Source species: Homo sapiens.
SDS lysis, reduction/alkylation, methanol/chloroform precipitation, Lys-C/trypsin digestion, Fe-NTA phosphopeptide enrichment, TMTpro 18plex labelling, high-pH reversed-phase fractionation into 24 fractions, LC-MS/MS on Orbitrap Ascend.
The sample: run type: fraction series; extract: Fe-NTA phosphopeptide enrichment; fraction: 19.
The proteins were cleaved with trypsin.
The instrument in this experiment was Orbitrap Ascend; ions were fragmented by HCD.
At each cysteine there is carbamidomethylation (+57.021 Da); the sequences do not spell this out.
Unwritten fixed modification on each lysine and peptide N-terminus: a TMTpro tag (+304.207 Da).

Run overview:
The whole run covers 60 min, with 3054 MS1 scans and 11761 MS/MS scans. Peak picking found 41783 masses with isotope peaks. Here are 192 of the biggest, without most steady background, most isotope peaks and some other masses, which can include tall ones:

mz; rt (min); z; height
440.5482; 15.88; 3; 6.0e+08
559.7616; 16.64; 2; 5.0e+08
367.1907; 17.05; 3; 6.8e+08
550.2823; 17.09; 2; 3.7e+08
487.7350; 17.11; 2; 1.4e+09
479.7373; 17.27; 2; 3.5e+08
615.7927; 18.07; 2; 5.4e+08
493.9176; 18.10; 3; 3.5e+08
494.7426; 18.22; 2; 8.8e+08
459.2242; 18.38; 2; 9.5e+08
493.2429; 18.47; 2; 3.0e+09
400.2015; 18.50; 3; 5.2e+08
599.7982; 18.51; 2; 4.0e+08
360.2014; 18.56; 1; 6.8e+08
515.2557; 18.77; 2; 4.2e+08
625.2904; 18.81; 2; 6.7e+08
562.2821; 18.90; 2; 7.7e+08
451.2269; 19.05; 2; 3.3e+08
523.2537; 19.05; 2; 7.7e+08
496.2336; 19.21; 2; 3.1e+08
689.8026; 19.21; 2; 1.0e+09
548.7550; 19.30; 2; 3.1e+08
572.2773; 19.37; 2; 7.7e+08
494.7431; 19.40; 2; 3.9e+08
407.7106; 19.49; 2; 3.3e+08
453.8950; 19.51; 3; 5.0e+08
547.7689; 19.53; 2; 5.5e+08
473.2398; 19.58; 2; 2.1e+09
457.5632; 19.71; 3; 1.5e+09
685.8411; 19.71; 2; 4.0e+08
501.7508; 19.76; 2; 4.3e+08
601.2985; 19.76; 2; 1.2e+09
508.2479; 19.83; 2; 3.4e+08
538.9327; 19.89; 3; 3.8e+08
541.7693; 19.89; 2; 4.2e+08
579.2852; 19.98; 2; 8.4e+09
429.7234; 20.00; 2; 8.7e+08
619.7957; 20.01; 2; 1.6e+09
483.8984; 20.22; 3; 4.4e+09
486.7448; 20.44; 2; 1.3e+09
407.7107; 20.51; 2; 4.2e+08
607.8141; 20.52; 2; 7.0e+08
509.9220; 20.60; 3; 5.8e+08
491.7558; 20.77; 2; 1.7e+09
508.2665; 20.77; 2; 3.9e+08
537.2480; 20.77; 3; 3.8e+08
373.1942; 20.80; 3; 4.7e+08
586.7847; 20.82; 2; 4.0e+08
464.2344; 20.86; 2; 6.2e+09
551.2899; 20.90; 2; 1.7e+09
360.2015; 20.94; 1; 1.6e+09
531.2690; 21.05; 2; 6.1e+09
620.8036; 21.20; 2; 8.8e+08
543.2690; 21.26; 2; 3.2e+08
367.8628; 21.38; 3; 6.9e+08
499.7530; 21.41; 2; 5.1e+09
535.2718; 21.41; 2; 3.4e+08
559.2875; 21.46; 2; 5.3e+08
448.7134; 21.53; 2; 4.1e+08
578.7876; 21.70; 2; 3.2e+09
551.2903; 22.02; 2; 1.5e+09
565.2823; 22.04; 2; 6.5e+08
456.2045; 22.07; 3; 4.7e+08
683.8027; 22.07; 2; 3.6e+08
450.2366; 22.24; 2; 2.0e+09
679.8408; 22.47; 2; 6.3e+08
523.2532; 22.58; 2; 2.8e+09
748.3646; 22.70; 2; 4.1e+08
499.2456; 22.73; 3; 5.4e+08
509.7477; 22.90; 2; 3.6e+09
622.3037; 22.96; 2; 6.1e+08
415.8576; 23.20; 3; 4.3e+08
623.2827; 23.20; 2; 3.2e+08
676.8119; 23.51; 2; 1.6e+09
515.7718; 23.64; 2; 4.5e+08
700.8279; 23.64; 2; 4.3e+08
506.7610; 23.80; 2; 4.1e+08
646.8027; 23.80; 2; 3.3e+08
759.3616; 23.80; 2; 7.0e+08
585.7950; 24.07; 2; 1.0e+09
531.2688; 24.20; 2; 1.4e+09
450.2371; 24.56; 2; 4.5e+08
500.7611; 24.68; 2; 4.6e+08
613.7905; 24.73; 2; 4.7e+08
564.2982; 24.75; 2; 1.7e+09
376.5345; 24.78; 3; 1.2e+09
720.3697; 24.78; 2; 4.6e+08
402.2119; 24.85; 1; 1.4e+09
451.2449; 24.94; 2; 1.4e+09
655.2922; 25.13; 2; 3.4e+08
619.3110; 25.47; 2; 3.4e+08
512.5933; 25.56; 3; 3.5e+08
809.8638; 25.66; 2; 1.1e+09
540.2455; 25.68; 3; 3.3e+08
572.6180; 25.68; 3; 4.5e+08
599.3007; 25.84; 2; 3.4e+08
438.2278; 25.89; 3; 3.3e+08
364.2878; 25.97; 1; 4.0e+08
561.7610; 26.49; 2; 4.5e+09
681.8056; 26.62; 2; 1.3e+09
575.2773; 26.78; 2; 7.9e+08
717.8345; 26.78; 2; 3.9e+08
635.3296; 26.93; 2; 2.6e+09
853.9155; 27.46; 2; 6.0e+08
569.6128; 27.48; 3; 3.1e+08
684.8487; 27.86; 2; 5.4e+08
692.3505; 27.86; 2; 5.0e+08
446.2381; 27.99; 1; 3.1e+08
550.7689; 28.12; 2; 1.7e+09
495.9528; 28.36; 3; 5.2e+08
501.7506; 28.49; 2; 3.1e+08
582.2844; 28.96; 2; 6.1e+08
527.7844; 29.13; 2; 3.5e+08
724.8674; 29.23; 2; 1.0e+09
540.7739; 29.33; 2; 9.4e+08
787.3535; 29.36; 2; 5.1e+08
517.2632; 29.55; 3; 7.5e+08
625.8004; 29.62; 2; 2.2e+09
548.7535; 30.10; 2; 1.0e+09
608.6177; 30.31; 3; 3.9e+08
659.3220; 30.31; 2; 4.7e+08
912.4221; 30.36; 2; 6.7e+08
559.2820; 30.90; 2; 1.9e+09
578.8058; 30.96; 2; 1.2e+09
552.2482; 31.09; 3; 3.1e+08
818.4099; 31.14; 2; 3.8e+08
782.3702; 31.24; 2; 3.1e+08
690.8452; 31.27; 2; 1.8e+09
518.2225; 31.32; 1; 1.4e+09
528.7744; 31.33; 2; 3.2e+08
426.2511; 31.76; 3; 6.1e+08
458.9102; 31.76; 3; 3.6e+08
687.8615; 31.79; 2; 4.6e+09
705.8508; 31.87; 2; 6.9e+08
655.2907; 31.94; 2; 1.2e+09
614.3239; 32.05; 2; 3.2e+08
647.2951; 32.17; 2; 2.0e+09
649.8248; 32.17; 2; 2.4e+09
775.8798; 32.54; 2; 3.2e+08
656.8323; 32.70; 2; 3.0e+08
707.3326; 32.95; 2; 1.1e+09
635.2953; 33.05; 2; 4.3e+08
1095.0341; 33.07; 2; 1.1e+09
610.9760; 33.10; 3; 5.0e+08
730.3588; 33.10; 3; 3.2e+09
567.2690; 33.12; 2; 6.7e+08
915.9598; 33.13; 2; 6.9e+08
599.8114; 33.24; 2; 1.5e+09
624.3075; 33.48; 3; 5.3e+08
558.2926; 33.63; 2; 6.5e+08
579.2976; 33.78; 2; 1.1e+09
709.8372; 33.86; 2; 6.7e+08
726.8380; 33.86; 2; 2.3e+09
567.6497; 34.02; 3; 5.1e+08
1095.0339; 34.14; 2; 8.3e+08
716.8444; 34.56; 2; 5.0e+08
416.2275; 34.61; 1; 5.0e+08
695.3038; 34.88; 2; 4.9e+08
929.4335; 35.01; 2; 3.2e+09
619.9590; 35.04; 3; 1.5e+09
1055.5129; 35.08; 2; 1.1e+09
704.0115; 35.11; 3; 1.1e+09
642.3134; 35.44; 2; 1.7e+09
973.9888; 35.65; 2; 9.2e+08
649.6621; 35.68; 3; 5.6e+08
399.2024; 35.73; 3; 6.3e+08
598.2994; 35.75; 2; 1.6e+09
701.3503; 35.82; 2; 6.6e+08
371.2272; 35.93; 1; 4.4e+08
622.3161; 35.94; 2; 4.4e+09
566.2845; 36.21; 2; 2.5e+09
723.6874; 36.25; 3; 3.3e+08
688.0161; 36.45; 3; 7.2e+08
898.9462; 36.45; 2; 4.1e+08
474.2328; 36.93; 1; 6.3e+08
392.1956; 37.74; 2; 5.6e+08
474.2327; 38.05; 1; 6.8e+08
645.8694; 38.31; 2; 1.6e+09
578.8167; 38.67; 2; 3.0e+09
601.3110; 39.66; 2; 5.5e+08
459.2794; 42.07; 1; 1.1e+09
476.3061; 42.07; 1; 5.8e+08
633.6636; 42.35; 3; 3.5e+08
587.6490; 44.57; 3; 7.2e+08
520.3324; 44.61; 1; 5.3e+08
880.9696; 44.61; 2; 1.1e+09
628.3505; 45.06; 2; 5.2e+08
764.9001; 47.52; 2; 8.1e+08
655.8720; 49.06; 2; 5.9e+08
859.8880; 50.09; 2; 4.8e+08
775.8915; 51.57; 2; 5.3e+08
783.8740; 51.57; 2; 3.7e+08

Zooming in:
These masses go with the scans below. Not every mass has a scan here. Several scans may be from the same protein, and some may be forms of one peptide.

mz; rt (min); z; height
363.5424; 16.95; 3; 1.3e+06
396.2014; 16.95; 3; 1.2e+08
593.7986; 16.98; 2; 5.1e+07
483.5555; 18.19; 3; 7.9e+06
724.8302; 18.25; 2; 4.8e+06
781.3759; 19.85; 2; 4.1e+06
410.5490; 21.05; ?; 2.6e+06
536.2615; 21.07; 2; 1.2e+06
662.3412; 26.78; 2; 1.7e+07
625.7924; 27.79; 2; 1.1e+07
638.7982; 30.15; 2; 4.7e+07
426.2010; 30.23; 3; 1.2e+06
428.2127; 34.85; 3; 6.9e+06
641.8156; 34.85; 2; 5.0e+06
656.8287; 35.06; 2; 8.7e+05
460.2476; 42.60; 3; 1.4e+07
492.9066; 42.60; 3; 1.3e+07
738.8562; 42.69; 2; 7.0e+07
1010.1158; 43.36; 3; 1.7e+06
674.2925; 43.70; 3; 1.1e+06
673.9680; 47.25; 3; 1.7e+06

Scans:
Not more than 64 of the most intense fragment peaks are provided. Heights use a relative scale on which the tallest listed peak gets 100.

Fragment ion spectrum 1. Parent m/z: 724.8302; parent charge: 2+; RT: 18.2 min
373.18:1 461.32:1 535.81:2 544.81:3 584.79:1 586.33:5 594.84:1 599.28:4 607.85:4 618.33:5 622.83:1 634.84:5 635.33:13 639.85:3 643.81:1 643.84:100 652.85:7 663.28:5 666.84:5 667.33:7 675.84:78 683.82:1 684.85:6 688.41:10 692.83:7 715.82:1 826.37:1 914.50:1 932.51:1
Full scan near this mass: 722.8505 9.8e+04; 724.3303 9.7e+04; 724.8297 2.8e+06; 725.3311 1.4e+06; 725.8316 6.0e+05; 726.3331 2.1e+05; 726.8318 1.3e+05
Likeliest peptide: RSAS[Phospho]PERM[Oxidation]D, leaning, 75%; else RS[Phospho]ASPERM[Oxidation]D, doubtful, 20%
Source protein: Serine/arginine-rich splicing factor 7 (SRSF7, Q16629)
Fragments explained for the leading candidate: 663.28 [y5], 461.32 [b1], 584.79 [b7(2+)], 373.18 [y3-CH4SO], 599.28 [y5-CH4SO], 688.41 [b4-H3PO4], 914.50 [b6-H3PO4], 535.81 [b7-H3PO4(2+)], 675.84 [precursor-H3PO4(2+)], 692.83 [precursor-CH4SO(2+)], 715.82 [precursor-H2O(2+)]

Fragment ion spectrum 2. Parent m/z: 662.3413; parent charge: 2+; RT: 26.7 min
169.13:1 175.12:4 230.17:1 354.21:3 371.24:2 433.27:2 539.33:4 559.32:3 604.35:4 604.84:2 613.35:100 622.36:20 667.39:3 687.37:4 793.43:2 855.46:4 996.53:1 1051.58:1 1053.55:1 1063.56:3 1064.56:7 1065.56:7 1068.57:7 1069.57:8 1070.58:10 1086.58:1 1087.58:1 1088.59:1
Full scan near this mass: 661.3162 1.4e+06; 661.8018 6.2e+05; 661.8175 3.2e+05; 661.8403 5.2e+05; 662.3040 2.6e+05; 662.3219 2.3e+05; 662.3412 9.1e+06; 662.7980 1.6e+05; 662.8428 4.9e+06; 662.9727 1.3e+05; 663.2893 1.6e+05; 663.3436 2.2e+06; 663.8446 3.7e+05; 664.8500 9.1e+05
Likeliest peptide: QGS[Phospho]QPAPVR, confident, 99%
Source protein: Probable ubiquitin carboxyl-terminal hydrolase MINDY-4 (MINDY4, Q4G0A6)
Peaks accounted for: 175.12 [y1], 371.24 [y3], 539.33 [y5], 667.39 [y6], 433.27 [b1], 354.21 [y3-NH3], 793.43 [y8-H3PO4], 559.32 [b3-H3PO4], 687.37 [b4-H3PO4], 855.46 [b6-H3PO4], 1051.58 [b8-H3PO4], 613.35 [precursor-H3PO4(2+)]

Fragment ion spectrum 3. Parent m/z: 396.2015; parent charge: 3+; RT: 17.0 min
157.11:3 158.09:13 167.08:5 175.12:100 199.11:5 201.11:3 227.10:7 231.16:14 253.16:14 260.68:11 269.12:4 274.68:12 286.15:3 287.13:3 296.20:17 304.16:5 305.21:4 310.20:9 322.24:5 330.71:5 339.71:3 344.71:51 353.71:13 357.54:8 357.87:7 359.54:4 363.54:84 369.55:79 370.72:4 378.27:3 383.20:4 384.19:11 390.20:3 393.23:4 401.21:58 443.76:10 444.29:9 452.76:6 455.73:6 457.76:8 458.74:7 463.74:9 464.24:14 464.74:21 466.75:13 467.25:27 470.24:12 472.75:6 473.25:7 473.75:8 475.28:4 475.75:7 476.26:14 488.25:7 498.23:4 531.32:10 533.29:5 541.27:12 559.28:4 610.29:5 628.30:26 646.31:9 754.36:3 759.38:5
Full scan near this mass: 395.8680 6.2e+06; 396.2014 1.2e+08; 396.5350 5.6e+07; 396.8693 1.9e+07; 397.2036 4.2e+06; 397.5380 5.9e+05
Likeliest peptide: RSAS[Phospho]PER, confident, 99%
Source protein: Serine/arginine-rich splicing factor 7 (SRSF7, Q16629)
Peaks accounted for: 175.12 [y1], 304.16 [y2], 401.21 [y3], 201.11 [y3(2+)], 231.16 [b1(2+)], 274.68 [b2(2+)], 310.20 [b3(2+)], 157.11 [y1-H2O], 158.09 [y1-NH3], 286.15 [y2-H2O], 287.13 [y2-NH3], 383.20 [y3-H2O], 384.19 [y3-NH3], 470.24 [y4-H3PO4], 541.27 [y5-H3PO4], 628.30 [y6-H3PO4], 531.32 [b2-NH3], 344.71 [b4-H3PO4(2+)], 393.23 [b5-H3PO4(2+)], 457.76 [b6-H3PO4(2+)], 498.23 [b6-NH3(2+)], 363.54 [precursor-H3PO4(3+)], 390.20 [precursor-H2O(3+)], 199.11 [int(PE-CO)], 227.10 [int(PE)], 305.21 [tag ion]

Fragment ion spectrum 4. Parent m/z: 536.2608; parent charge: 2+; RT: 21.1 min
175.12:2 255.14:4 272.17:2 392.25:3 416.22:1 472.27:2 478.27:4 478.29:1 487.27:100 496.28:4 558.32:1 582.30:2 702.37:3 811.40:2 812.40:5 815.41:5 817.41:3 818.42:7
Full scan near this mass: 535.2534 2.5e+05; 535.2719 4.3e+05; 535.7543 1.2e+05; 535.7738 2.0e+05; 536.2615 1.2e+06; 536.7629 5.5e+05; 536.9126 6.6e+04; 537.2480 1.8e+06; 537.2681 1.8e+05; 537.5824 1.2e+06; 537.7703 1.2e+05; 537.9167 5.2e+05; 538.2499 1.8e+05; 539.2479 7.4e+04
Likeliest peptide: SPS[Phospho]GSPR, fairly confident, 85%; else S[Phospho]PSGSPR, doubtful, 5%; else SPSGS[Phospho]PR, doubtful, 5%
Source protein: Serine/arginine-rich splicing factor 7 (SRSF7, Q16629)
Fragments explained for the leading candidate: 175.12 [y1], 272.17 [y2], 416.22 [y4], 392.25 [b1], 255.14 [y2-NH3], 582.30 [y6-H3PO4], 558.32 [b3-H3PO4], 702.37 [b5-H3PO4], 487.27 [precursor-H3PO4(2+)]

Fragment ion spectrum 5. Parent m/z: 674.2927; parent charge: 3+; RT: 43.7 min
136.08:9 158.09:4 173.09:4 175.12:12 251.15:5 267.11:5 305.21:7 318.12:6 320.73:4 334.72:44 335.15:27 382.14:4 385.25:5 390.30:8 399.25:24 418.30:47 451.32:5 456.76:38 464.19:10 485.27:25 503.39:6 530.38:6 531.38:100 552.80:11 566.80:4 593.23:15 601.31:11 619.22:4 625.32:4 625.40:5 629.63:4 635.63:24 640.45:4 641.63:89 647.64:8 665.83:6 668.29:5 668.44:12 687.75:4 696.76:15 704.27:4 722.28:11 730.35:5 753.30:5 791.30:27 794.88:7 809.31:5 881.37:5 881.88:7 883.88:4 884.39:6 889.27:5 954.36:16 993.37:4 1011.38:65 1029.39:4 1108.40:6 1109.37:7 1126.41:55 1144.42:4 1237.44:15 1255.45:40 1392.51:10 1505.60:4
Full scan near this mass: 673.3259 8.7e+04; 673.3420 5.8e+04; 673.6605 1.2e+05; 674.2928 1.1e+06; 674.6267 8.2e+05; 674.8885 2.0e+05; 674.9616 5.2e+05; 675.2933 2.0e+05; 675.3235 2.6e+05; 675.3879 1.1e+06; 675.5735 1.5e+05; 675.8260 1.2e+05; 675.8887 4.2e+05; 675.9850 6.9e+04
Likeliest peptide: IIHEDGYS[Phospho]EEECR, confident, 99%
Source protein: Guanine nucleotide-binding protein G(i) subunit alpha-2 (GNAI2, P04899)
Peaks accounted for: 175.12 [y1], 335.15 [y2], 464.19 [y3], 593.23 [y4], 722.28 [y5], 889.27 [y6], 418.30 [b1], 531.38 [b2], 668.44 [b3], 334.72 [b3(2+)], 399.25 [b4(2+)], 456.76 [b5(2+)], 485.27 [b6(2+)], 566.80 [b7(2+)], 158.09 [y1-NH3], 318.12 [y2-NH3], 704.27 [y5-H2O], 791.30 [y6-H3PO4], 954.36 [y7-H3PO4], 1011.38 [y8-H3PO4], 1126.41 [y9-H3PO4], 1255.45 [y10-H3PO4], 1392.51 [y11-H3PO4], 696.76 [y11-H3PO4(2+)], 1505.60 [y12-H3PO4], 753.30 [y12-H3PO4(2+)], 601.31 [b8-H3PO4(2+)], 665.83 [b9-H3PO4(2+)], 730.35 [b10-H3PO4(2+)], 794.88 [b11-H3PO4(2+)], 390.30 [a1], 503.39 [a2], 640.45 [a3], 641.63 [precursor-H3PO4(3+)], 668.29 [precursor-H2O(3+)], 251.15 [int(IH)], 267.11 [int(HE)], 382.14 [int(HED)], 136.08 [imm Y], 305.21 [tag ion]

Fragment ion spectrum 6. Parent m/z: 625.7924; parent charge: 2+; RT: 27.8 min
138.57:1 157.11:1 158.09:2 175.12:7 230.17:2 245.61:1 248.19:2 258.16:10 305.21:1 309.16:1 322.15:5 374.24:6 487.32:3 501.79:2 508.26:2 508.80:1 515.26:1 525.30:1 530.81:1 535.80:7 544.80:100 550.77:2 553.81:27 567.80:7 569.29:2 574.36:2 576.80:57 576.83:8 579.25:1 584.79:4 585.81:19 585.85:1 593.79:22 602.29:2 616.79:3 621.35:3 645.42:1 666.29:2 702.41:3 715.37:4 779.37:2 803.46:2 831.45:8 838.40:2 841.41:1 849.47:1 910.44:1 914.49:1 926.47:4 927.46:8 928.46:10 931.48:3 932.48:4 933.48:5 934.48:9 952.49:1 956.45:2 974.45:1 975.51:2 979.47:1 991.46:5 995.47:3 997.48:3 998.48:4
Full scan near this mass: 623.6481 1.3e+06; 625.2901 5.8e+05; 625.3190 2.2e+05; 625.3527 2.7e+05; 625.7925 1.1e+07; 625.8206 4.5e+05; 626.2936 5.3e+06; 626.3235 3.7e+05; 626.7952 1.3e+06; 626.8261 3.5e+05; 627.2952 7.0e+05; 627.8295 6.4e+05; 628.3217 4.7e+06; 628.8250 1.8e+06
Likeliest peptide: S[Phospho]LSQEM[Oxidation]R, confident, 99%
Source protein: FERM domain-containing protein 3 (FRMD3, A2A2Y4)
Peaks accounted for: 175.12 [y1], 322.15 [y2], 579.25 [y4], 666.29 [y5], 779.37 [y6], 157.11 [y1-H2O], 158.09 [y1-NH3], 258.16 [y2-CH4SO], 515.26 [y4-CH4SO], 602.29 [y5-CH4SO], 715.37 [y6-CH4SO], 487.32 [b2-H3PO4], 574.36 [b3-H3PO4], 702.41 [b4-H3PO4], 831.45 [b5-H3PO4], 576.80 [precursor-H3PO4(2+)], 593.79 [precursor-CH4SO(2+)], 616.79 [precursor-H2O(2+)], 305.21 [tag ion]

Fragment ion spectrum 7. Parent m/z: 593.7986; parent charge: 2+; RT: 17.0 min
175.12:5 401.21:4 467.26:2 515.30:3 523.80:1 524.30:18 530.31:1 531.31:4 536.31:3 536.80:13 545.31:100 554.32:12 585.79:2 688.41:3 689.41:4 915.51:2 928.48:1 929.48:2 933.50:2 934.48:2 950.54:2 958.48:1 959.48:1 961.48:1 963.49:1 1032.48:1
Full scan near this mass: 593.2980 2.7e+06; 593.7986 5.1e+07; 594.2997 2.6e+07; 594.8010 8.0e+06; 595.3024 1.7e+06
Likeliest peptide: RSAS[Phospho]PER, leaning, 75%; else RS[Phospho]ASPER, doubtful, 15%
Source protein: Serine/arginine-rich splicing factor 7 (SRSF7, Q16629)
Fragments explained for the leading candidate: 175.12 [y1], 401.21 [y3], 531.31 [b2-NH3], 688.41 [b4-H3PO4]

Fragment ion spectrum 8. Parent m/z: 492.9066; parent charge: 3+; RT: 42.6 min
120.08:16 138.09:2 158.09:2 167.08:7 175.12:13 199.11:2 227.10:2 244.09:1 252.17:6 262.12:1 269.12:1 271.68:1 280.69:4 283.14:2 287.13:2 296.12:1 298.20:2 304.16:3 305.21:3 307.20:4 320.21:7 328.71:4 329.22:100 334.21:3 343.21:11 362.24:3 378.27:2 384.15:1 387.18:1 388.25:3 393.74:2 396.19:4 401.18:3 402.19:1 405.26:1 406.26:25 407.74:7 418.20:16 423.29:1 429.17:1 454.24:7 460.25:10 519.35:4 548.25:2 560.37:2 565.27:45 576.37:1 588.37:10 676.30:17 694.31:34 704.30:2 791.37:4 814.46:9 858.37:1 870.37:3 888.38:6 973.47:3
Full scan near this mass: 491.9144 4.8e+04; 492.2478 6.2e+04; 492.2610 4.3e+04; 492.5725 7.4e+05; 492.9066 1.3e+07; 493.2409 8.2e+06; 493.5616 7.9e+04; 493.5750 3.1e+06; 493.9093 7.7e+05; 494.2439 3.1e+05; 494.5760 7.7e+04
Likeliest peptide: TLS[Phospho]PEFNER, confident, 99%
Source protein: Extended synaptotagmin-1 (ESYT1, Q9BSJ8)
Peaks accounted for: 175.12 [y1], 304.16 [y2], 418.20 [y3], 565.27 [y4], 283.14 [y4(2+)], 694.31 [y5], 791.37 [y6], 396.19 [y6(2+)], 406.26 [b1], 519.35 [b2], 158.09 [y1-NH3], 287.13 [y2-NH3], 401.18 [y3-NH3], 548.25 [y4-NH3], 676.30 [y5-H2O], 387.18 [y6-H2O(2+)], 973.47 [y8-H3PO4], 588.37 [b3-H3PO4], 814.46 [b5-H3PO4], 378.27 [a1], 460.25 [precursor-H3PO4(3+)], 199.11 [int(PE-CO)], 227.10 [int(PE)], 244.09 [int(NE)], 262.12 [int(FN)], 120.08 [imm F], 305.21 [tag ion]

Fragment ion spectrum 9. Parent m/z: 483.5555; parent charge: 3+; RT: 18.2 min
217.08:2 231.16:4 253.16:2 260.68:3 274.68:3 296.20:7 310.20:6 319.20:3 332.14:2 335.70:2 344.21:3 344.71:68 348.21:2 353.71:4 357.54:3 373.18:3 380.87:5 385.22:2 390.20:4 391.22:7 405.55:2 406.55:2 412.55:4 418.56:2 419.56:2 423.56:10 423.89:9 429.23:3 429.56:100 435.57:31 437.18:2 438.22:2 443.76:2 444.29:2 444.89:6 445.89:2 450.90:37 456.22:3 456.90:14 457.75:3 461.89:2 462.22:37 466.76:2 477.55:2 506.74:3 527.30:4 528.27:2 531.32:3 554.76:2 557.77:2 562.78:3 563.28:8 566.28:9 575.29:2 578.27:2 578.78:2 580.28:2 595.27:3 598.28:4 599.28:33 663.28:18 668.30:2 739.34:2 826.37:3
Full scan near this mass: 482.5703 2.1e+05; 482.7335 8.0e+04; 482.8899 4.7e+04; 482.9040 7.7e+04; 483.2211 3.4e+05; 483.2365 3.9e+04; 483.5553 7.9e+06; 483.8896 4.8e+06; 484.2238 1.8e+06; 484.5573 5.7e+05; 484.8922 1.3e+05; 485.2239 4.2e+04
Relative to scan 3, the neutral mass is about 262.06 Da heavier. Recurring here: scan 3's b1(2+), b2(2+) and b3(2+). Shifted by that mass, divided by the ion's charge: that scan's y1 to 437.18 (y3 here), y3 to 663.28 (y5 here), y3(2+) to 332.14 (y5(2+) here).
Likeliest peptide: RSAS[Phospho]PERM[Oxidation]D, confident, 98%
Source protein: Serine/arginine-rich splicing factor 7 (SRSF7, Q16629)
Peaks accounted for: 437.18 [y3], 663.28 [y5], 332.14 [y5(2+)], 231.16 [b1(2+)], 274.68 [b2(2+)], 310.20 [b3(2+)], 506.74 [b6(2+)], 217.08 [y2-CH4SO], 373.18 [y3-CH4SO], 599.28 [y5-CH4SO], 531.32 [b2-NH3], 344.71 [b4-H3PO4(2+)], 457.75 [b6-H3PO4(2+)], 450.90 [precursor-H3PO4(3+)], 462.22 [precursor-CH4SO(3+)], 477.55 [precursor-H2O(3+)]

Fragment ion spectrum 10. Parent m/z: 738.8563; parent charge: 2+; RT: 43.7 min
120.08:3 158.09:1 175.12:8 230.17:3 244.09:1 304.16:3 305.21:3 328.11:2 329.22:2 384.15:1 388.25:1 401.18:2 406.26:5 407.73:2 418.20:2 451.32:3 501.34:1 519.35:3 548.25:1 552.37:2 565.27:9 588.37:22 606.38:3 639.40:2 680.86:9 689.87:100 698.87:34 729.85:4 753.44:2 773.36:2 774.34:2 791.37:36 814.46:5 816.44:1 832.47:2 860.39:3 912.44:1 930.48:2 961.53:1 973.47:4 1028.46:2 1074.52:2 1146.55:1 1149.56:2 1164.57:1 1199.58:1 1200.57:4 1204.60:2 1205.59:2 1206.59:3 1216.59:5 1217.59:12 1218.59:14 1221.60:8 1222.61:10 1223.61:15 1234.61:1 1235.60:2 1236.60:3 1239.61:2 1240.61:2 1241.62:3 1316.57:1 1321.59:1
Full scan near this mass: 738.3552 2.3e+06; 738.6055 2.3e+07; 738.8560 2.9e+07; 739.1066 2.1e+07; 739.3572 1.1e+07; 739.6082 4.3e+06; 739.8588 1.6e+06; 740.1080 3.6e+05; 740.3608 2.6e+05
The same neutral mass as scan 8, at another charge. Shared peaks include scan 8's b1, b2, y1, y2, y3, y4 and y6.
Likeliest peptide: TLS[Phospho]PEFNER, confident, 99%
Source protein: Extended synaptotagmin-1 (ESYT1, Q9BSJ8)
Peaks accounted for: 175.12 [y1], 304.16 [y2], 418.20 [y3], 565.27 [y4], 791.37 [y6], 406.26 [b1], 519.35 [b2], 912.44 [b5], 158.09 [y1-NH3], 401.18 [y3-NH3], 548.25 [y4-NH3], 773.36 [y6-H2O], 774.34 [y6-NH3], 860.39 [y7-H3PO4], 973.47 [y8-H3PO4], 501.34 [b2-H2O], 588.37 [b3-H3PO4], 814.46 [b5-H3PO4], 961.53 [b6-H3PO4], 689.87 [precursor-H3PO4(2+)], 729.85 [precursor-H2O(2+)], 244.09 [int(NE)], 120.08 [imm F], 305.21 [tag ion]

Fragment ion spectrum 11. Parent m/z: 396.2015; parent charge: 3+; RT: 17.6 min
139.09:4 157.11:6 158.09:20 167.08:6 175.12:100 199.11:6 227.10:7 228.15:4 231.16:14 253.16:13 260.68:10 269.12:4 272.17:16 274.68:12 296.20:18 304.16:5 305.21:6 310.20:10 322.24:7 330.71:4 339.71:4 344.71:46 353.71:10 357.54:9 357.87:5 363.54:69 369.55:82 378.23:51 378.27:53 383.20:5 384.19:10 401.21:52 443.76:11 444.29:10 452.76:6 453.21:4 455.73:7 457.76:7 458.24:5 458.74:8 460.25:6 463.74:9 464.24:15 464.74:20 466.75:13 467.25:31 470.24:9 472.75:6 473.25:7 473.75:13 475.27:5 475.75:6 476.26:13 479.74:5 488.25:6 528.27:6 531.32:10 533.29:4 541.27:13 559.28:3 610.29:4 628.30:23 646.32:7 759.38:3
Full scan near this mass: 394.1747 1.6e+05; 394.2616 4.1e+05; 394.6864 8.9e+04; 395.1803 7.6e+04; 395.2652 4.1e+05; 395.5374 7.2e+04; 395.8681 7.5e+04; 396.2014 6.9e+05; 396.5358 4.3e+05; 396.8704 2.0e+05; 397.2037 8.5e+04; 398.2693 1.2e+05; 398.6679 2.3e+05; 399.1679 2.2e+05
The same precursor as scan 3. Shared peaks include scan 3's b1(2+), b2(2+), b3(2+), y1, y2 and y3.
Likeliest peptide: RSAS[Phospho]PER, confident, 99%
Source protein: Serine/arginine-rich splicing factor 7 (SRSF7, Q16629)
Peaks accounted for: 175.12 [y1], 304.16 [y2], 401.21 [y3], 231.16 [b1(2+)], 274.68 [b2(2+)], 310.20 [b3(2+)], 157.11 [y1-H2O], 158.09 [y1-NH3], 383.20 [y3-H2O], 384.19 [y3-NH3], 470.24 [y4-H3PO4], 541.27 [y5-H3PO4], 628.30 [y6-H3PO4], 531.32 [b2-NH3], 344.71 [b4-H3PO4(2+)], 457.76 [b6-H3PO4(2+)], 363.54 [precursor-H3PO4(3+)], 199.11 [int(PE-CO)], 227.10 [int(PE)], 305.21 [tag ion]

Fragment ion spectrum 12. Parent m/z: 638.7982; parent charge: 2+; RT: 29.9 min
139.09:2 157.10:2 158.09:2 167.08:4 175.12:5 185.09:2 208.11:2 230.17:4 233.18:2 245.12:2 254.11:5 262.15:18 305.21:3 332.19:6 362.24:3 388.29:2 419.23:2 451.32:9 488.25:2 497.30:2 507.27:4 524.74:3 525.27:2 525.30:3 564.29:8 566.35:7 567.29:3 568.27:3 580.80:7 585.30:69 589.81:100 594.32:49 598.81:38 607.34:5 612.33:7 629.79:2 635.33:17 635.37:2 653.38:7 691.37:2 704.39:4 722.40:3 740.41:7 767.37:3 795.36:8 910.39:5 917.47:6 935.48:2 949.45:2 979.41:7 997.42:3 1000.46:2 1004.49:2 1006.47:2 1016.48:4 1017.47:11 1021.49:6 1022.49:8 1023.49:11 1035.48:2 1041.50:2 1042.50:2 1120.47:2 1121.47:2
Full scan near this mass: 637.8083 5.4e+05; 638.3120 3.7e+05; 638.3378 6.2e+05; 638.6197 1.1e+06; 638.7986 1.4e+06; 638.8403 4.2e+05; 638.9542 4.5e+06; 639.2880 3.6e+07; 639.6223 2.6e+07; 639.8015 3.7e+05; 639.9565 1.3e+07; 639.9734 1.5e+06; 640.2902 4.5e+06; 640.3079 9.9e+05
Likeliest peptide: GYS[Phospho]PPESR, confident, 99%
Source protein: Isoform 3 of E3 ubiquitin-protein ligase TRIP12 (TRIP12, Q14669-3)
Peaks accounted for: 175.12 [y1], 262.15 [y2], 488.25 [y4], 585.30 [y5], 362.24 [b1], 525.30 [b2], 158.09 [y1-NH3], 245.12 [y2-NH3], 567.29 [y5-H2O], 568.27 [y5-NH3], 594.32 [b3-H3PO4], 691.37 [b4-H3PO4], 917.47 [b6-H3PO4], 1004.49 [b7-H3PO4], 497.30 [a2], 589.81 [precursor-H3PO4(2+)], 629.79 [precursor-H2O(2+)], 305.21 [tag ion]

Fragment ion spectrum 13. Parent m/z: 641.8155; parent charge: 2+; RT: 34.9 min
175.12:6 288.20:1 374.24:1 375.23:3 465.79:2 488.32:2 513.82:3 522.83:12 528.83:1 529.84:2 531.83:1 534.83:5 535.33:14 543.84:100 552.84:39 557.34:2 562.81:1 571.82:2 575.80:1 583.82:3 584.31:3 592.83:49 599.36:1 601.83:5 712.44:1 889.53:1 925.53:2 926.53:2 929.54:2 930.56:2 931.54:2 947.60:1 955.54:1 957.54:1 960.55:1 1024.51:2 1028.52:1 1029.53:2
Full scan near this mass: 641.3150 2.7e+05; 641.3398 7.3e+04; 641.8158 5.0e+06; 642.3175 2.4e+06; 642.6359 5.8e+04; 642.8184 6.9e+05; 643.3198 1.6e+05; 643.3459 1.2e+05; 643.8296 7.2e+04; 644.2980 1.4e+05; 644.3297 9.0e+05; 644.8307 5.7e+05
Likeliest peptide: S[Phospho]RS[Phospho]ISLR, fairly confident, 90%
Source protein: Serine/arginine-rich splicing factor 7 (SRSF7, Q16629)
Peaks accounted for: 175.12 [y1], 288.20 [y2], 375.23 [y3], 488.32 [y4], 557.34 [y5-H3PO4], 592.83 [precursor-H3PO4(2+)]

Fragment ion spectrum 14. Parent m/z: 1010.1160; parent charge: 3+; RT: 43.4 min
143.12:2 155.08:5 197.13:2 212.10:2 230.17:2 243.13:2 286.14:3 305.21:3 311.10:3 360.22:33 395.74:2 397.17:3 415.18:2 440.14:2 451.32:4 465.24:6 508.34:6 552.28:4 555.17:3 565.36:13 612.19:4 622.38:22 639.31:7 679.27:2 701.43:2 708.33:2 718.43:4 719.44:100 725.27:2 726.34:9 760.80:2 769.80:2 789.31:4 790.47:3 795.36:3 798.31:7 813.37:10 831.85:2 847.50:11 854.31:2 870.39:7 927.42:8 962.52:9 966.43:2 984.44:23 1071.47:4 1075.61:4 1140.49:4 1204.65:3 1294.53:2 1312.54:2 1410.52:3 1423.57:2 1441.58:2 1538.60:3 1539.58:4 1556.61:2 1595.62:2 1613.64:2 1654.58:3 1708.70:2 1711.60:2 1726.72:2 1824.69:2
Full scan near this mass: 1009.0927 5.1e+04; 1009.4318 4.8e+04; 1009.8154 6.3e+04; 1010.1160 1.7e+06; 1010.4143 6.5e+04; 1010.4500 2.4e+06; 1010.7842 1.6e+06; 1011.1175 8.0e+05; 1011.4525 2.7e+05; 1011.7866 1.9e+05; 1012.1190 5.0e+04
Likeliest peptide: CSSSSGGGSS[Phospho]GDEDGLELDGAPGGGK, fairly confident, 95%
Source protein: Protein RCC2 (RCC2, Q9P258)
Peaks accounted for: 451.32 [y1], 508.34 [y2], 565.36 [y3], 622.38 [y4], 719.44 [y5], 360.22 [y5(2+)], 790.47 [y6], 395.74 [y6(2+)], 847.50 [y7], 962.52 [y8], 1075.61 [y9], 1204.65 [y10], 465.24 [b1], 552.28 [b2], 639.31 [b3], 726.34 [b4], 813.37 [b5], 870.39 [b6], 927.42 [b7], 984.44 [b8], 1071.47 [b9], 1410.52 [b12], 1654.58 [b14], 1711.60 [b15], 1824.69 [b16], 708.33 [b4-H2O], 795.36 [b5-H2O], 966.43 [b8-H2O], 1140.49 [b10-H3PO4], 1312.54 [b12-H3PO4], 1441.58 [b13-H3PO4], 1556.61 [b14-H3PO4], 1613.64 [b15-H3PO4], 1726.72 [b16-H3PO4], 155.08 [int(PG)], 212.10 [int(PGG)], 243.13 [int(LE)], 286.14 [int(DGL)], 415.18 [int(EDGL)], 305.21 [tag ion]

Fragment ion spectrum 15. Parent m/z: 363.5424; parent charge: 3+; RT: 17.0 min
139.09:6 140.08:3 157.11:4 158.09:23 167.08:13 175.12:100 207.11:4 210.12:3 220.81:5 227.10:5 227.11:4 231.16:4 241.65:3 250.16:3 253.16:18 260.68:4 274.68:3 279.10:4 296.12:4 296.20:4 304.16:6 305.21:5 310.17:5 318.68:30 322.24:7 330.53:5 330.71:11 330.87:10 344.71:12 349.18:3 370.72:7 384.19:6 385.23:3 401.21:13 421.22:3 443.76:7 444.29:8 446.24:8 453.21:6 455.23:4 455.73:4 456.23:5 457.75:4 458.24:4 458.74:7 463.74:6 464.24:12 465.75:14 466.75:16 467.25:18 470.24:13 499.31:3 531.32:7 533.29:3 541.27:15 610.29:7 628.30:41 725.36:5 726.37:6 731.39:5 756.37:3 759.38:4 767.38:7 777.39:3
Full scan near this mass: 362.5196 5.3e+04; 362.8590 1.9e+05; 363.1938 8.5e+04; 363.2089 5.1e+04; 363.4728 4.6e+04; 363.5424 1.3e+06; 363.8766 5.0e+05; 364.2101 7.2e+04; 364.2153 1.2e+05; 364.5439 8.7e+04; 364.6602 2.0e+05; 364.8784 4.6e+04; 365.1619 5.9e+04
Compared with scan 3, the neutral mass is about 97.98 Da lighter. Shared peaks include scan 3's b1(2+), b2(2+), y1, y2 and y3.
Likeliest peptide: RSAS[Dehydrated]PER, fairly confident, 90%
Source protein: Serine/arginine-rich splicing factor 7 (SRSF7, Q16629)
Peaks accounted for: 175.12 [y1], 304.16 [y2], 401.21 [y3], 470.24 [y4], 541.27 [y5], 628.30 [y6], 231.16 [b1(2+)], 274.68 [b2(2+)], 344.71 [b4(2+)], 457.75 [b6(2+)], 157.11 [y1-H2O], 158.09 [y1-NH3], 384.19 [y3-NH3], 453.21 [y4-NH3], 610.29 [y6-H2O], 531.32 [b2-NH3], 139.09 [int(S[Dehydrated]P-CO)], 167.08 [int(S[Dehydrated]P)], 227.10 [int(PE)], 296.12 [int(S[Dehydrated]PE)], 305.21 [tag ion]

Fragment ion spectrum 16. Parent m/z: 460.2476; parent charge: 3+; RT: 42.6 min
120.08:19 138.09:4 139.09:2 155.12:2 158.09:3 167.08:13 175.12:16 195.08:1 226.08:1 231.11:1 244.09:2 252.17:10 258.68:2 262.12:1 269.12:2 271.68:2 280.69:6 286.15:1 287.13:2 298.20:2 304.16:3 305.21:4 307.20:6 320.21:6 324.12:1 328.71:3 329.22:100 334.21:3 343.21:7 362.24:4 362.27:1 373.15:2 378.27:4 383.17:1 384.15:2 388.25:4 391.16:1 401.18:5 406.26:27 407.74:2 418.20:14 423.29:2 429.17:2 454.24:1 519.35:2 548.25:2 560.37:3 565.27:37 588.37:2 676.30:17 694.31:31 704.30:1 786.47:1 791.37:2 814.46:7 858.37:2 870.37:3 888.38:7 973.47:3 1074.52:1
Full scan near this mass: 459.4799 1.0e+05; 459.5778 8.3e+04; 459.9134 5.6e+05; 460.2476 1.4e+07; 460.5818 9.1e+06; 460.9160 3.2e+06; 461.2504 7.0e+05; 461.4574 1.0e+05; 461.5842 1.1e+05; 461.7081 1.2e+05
Compared with scan 8, the neutral mass is about 97.98 Da lighter. Recurring here: scan 8's b1, b2, y1, y2, y3, y4, y5 and y6.
Likeliest peptide: TLS[Dehydrated]PEFNER, fairly confident, 90%
Source protein: Extended synaptotagmin-1 (ESYT1, Q9BSJ8)
Peaks accounted for: 175.12 [y1], 304.16 [y2], 418.20 [y3], 565.27 [y4], 694.31 [y5], 791.37 [y6], 973.47 [y8], 406.26 [b1], 519.35 [b2], 588.37 [b3], 814.46 [b5], 158.09 [y1-NH3], 286.15 [y2-H2O], 287.13 [y2-NH3], 401.18 [y3-NH3], 548.25 [y4-NH3], 676.30 [y5-H2O], 378.27 [a1], 560.37 [a3], 786.47 [a5], 454.24 [precursor-H2O(3+)], 139.09 [int(S[Dehydrated]P-CO)], 167.08 [int(S[Dehydrated]P)], 226.08 [int(NE-H2O)], 244.09 [int(NE)], 262.12 [int(FN)], 373.15 [int(EFN-H2O)], 391.16 [int(EFN)], 120.08 [imm F], 305.21 [tag ion]

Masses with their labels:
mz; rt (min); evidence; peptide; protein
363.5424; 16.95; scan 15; RSAS[Dehydrated]PER; SRSF7
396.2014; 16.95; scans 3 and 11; RSAS[Phospho]PER; SRSF7
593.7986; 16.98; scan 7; RSAS[Phospho]PER (site uncertain); SRSF7
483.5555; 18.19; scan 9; RSAS[Phospho]PERM[Oxidation]D; SRSF7
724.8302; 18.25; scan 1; RSAS[Phospho]PERM[Oxidation]D (site uncertain); SRSF7
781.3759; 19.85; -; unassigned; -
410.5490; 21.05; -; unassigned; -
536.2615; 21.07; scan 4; SPS[Phospho]GSPR (site uncertain); SRSF7
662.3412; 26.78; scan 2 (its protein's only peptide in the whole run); QGS[Phospho]QPAPVR; MINDY4 (rests on one peptide)
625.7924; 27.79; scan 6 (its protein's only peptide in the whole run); S[Phospho]LSQEM[Oxidation]R; FRMD3 (rests on one peptide)
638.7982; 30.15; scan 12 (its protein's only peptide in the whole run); GYS[Phospho]PPESR; TRIP12 (rests on one peptide)
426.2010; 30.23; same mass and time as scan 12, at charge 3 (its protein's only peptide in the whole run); GYS[Phospho]PPESR; TRIP12 (rests on one peptide)
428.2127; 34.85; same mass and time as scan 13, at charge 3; S[Phospho]RS[Phospho]ISLR; SRSF7
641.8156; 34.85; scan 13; S[Phospho]RS[Phospho]ISLR; SRSF7
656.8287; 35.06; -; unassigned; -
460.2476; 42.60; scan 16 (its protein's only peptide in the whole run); TLS[Dehydrated]PEFNER; ESYT1 (rests on one peptide)
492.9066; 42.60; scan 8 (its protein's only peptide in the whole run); TLS[Phospho]PEFNER; ESYT1 (rests on one peptide)
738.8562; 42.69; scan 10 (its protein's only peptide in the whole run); TLS[Phospho]PEFNER; ESYT1 (rests on one peptide)
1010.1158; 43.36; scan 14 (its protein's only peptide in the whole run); CSSSSGGGSS[Phospho]GDEDGLELDGAPGGGK; RCC2 (rests on one peptide)
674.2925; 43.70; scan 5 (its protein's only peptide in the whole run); IIHEDGYS[Phospho]EEECR; GNAI2 (rests on one peptide)
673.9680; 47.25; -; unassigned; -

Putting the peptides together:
- Scans 1, 3, 4, 7, 9, 11, 13 and 15: 4 peptides of Serine/arginine-rich splicing factor 7 (SRSF7, Q16629). These scans cover residues 163-169 and 223-238 of its 238 residues.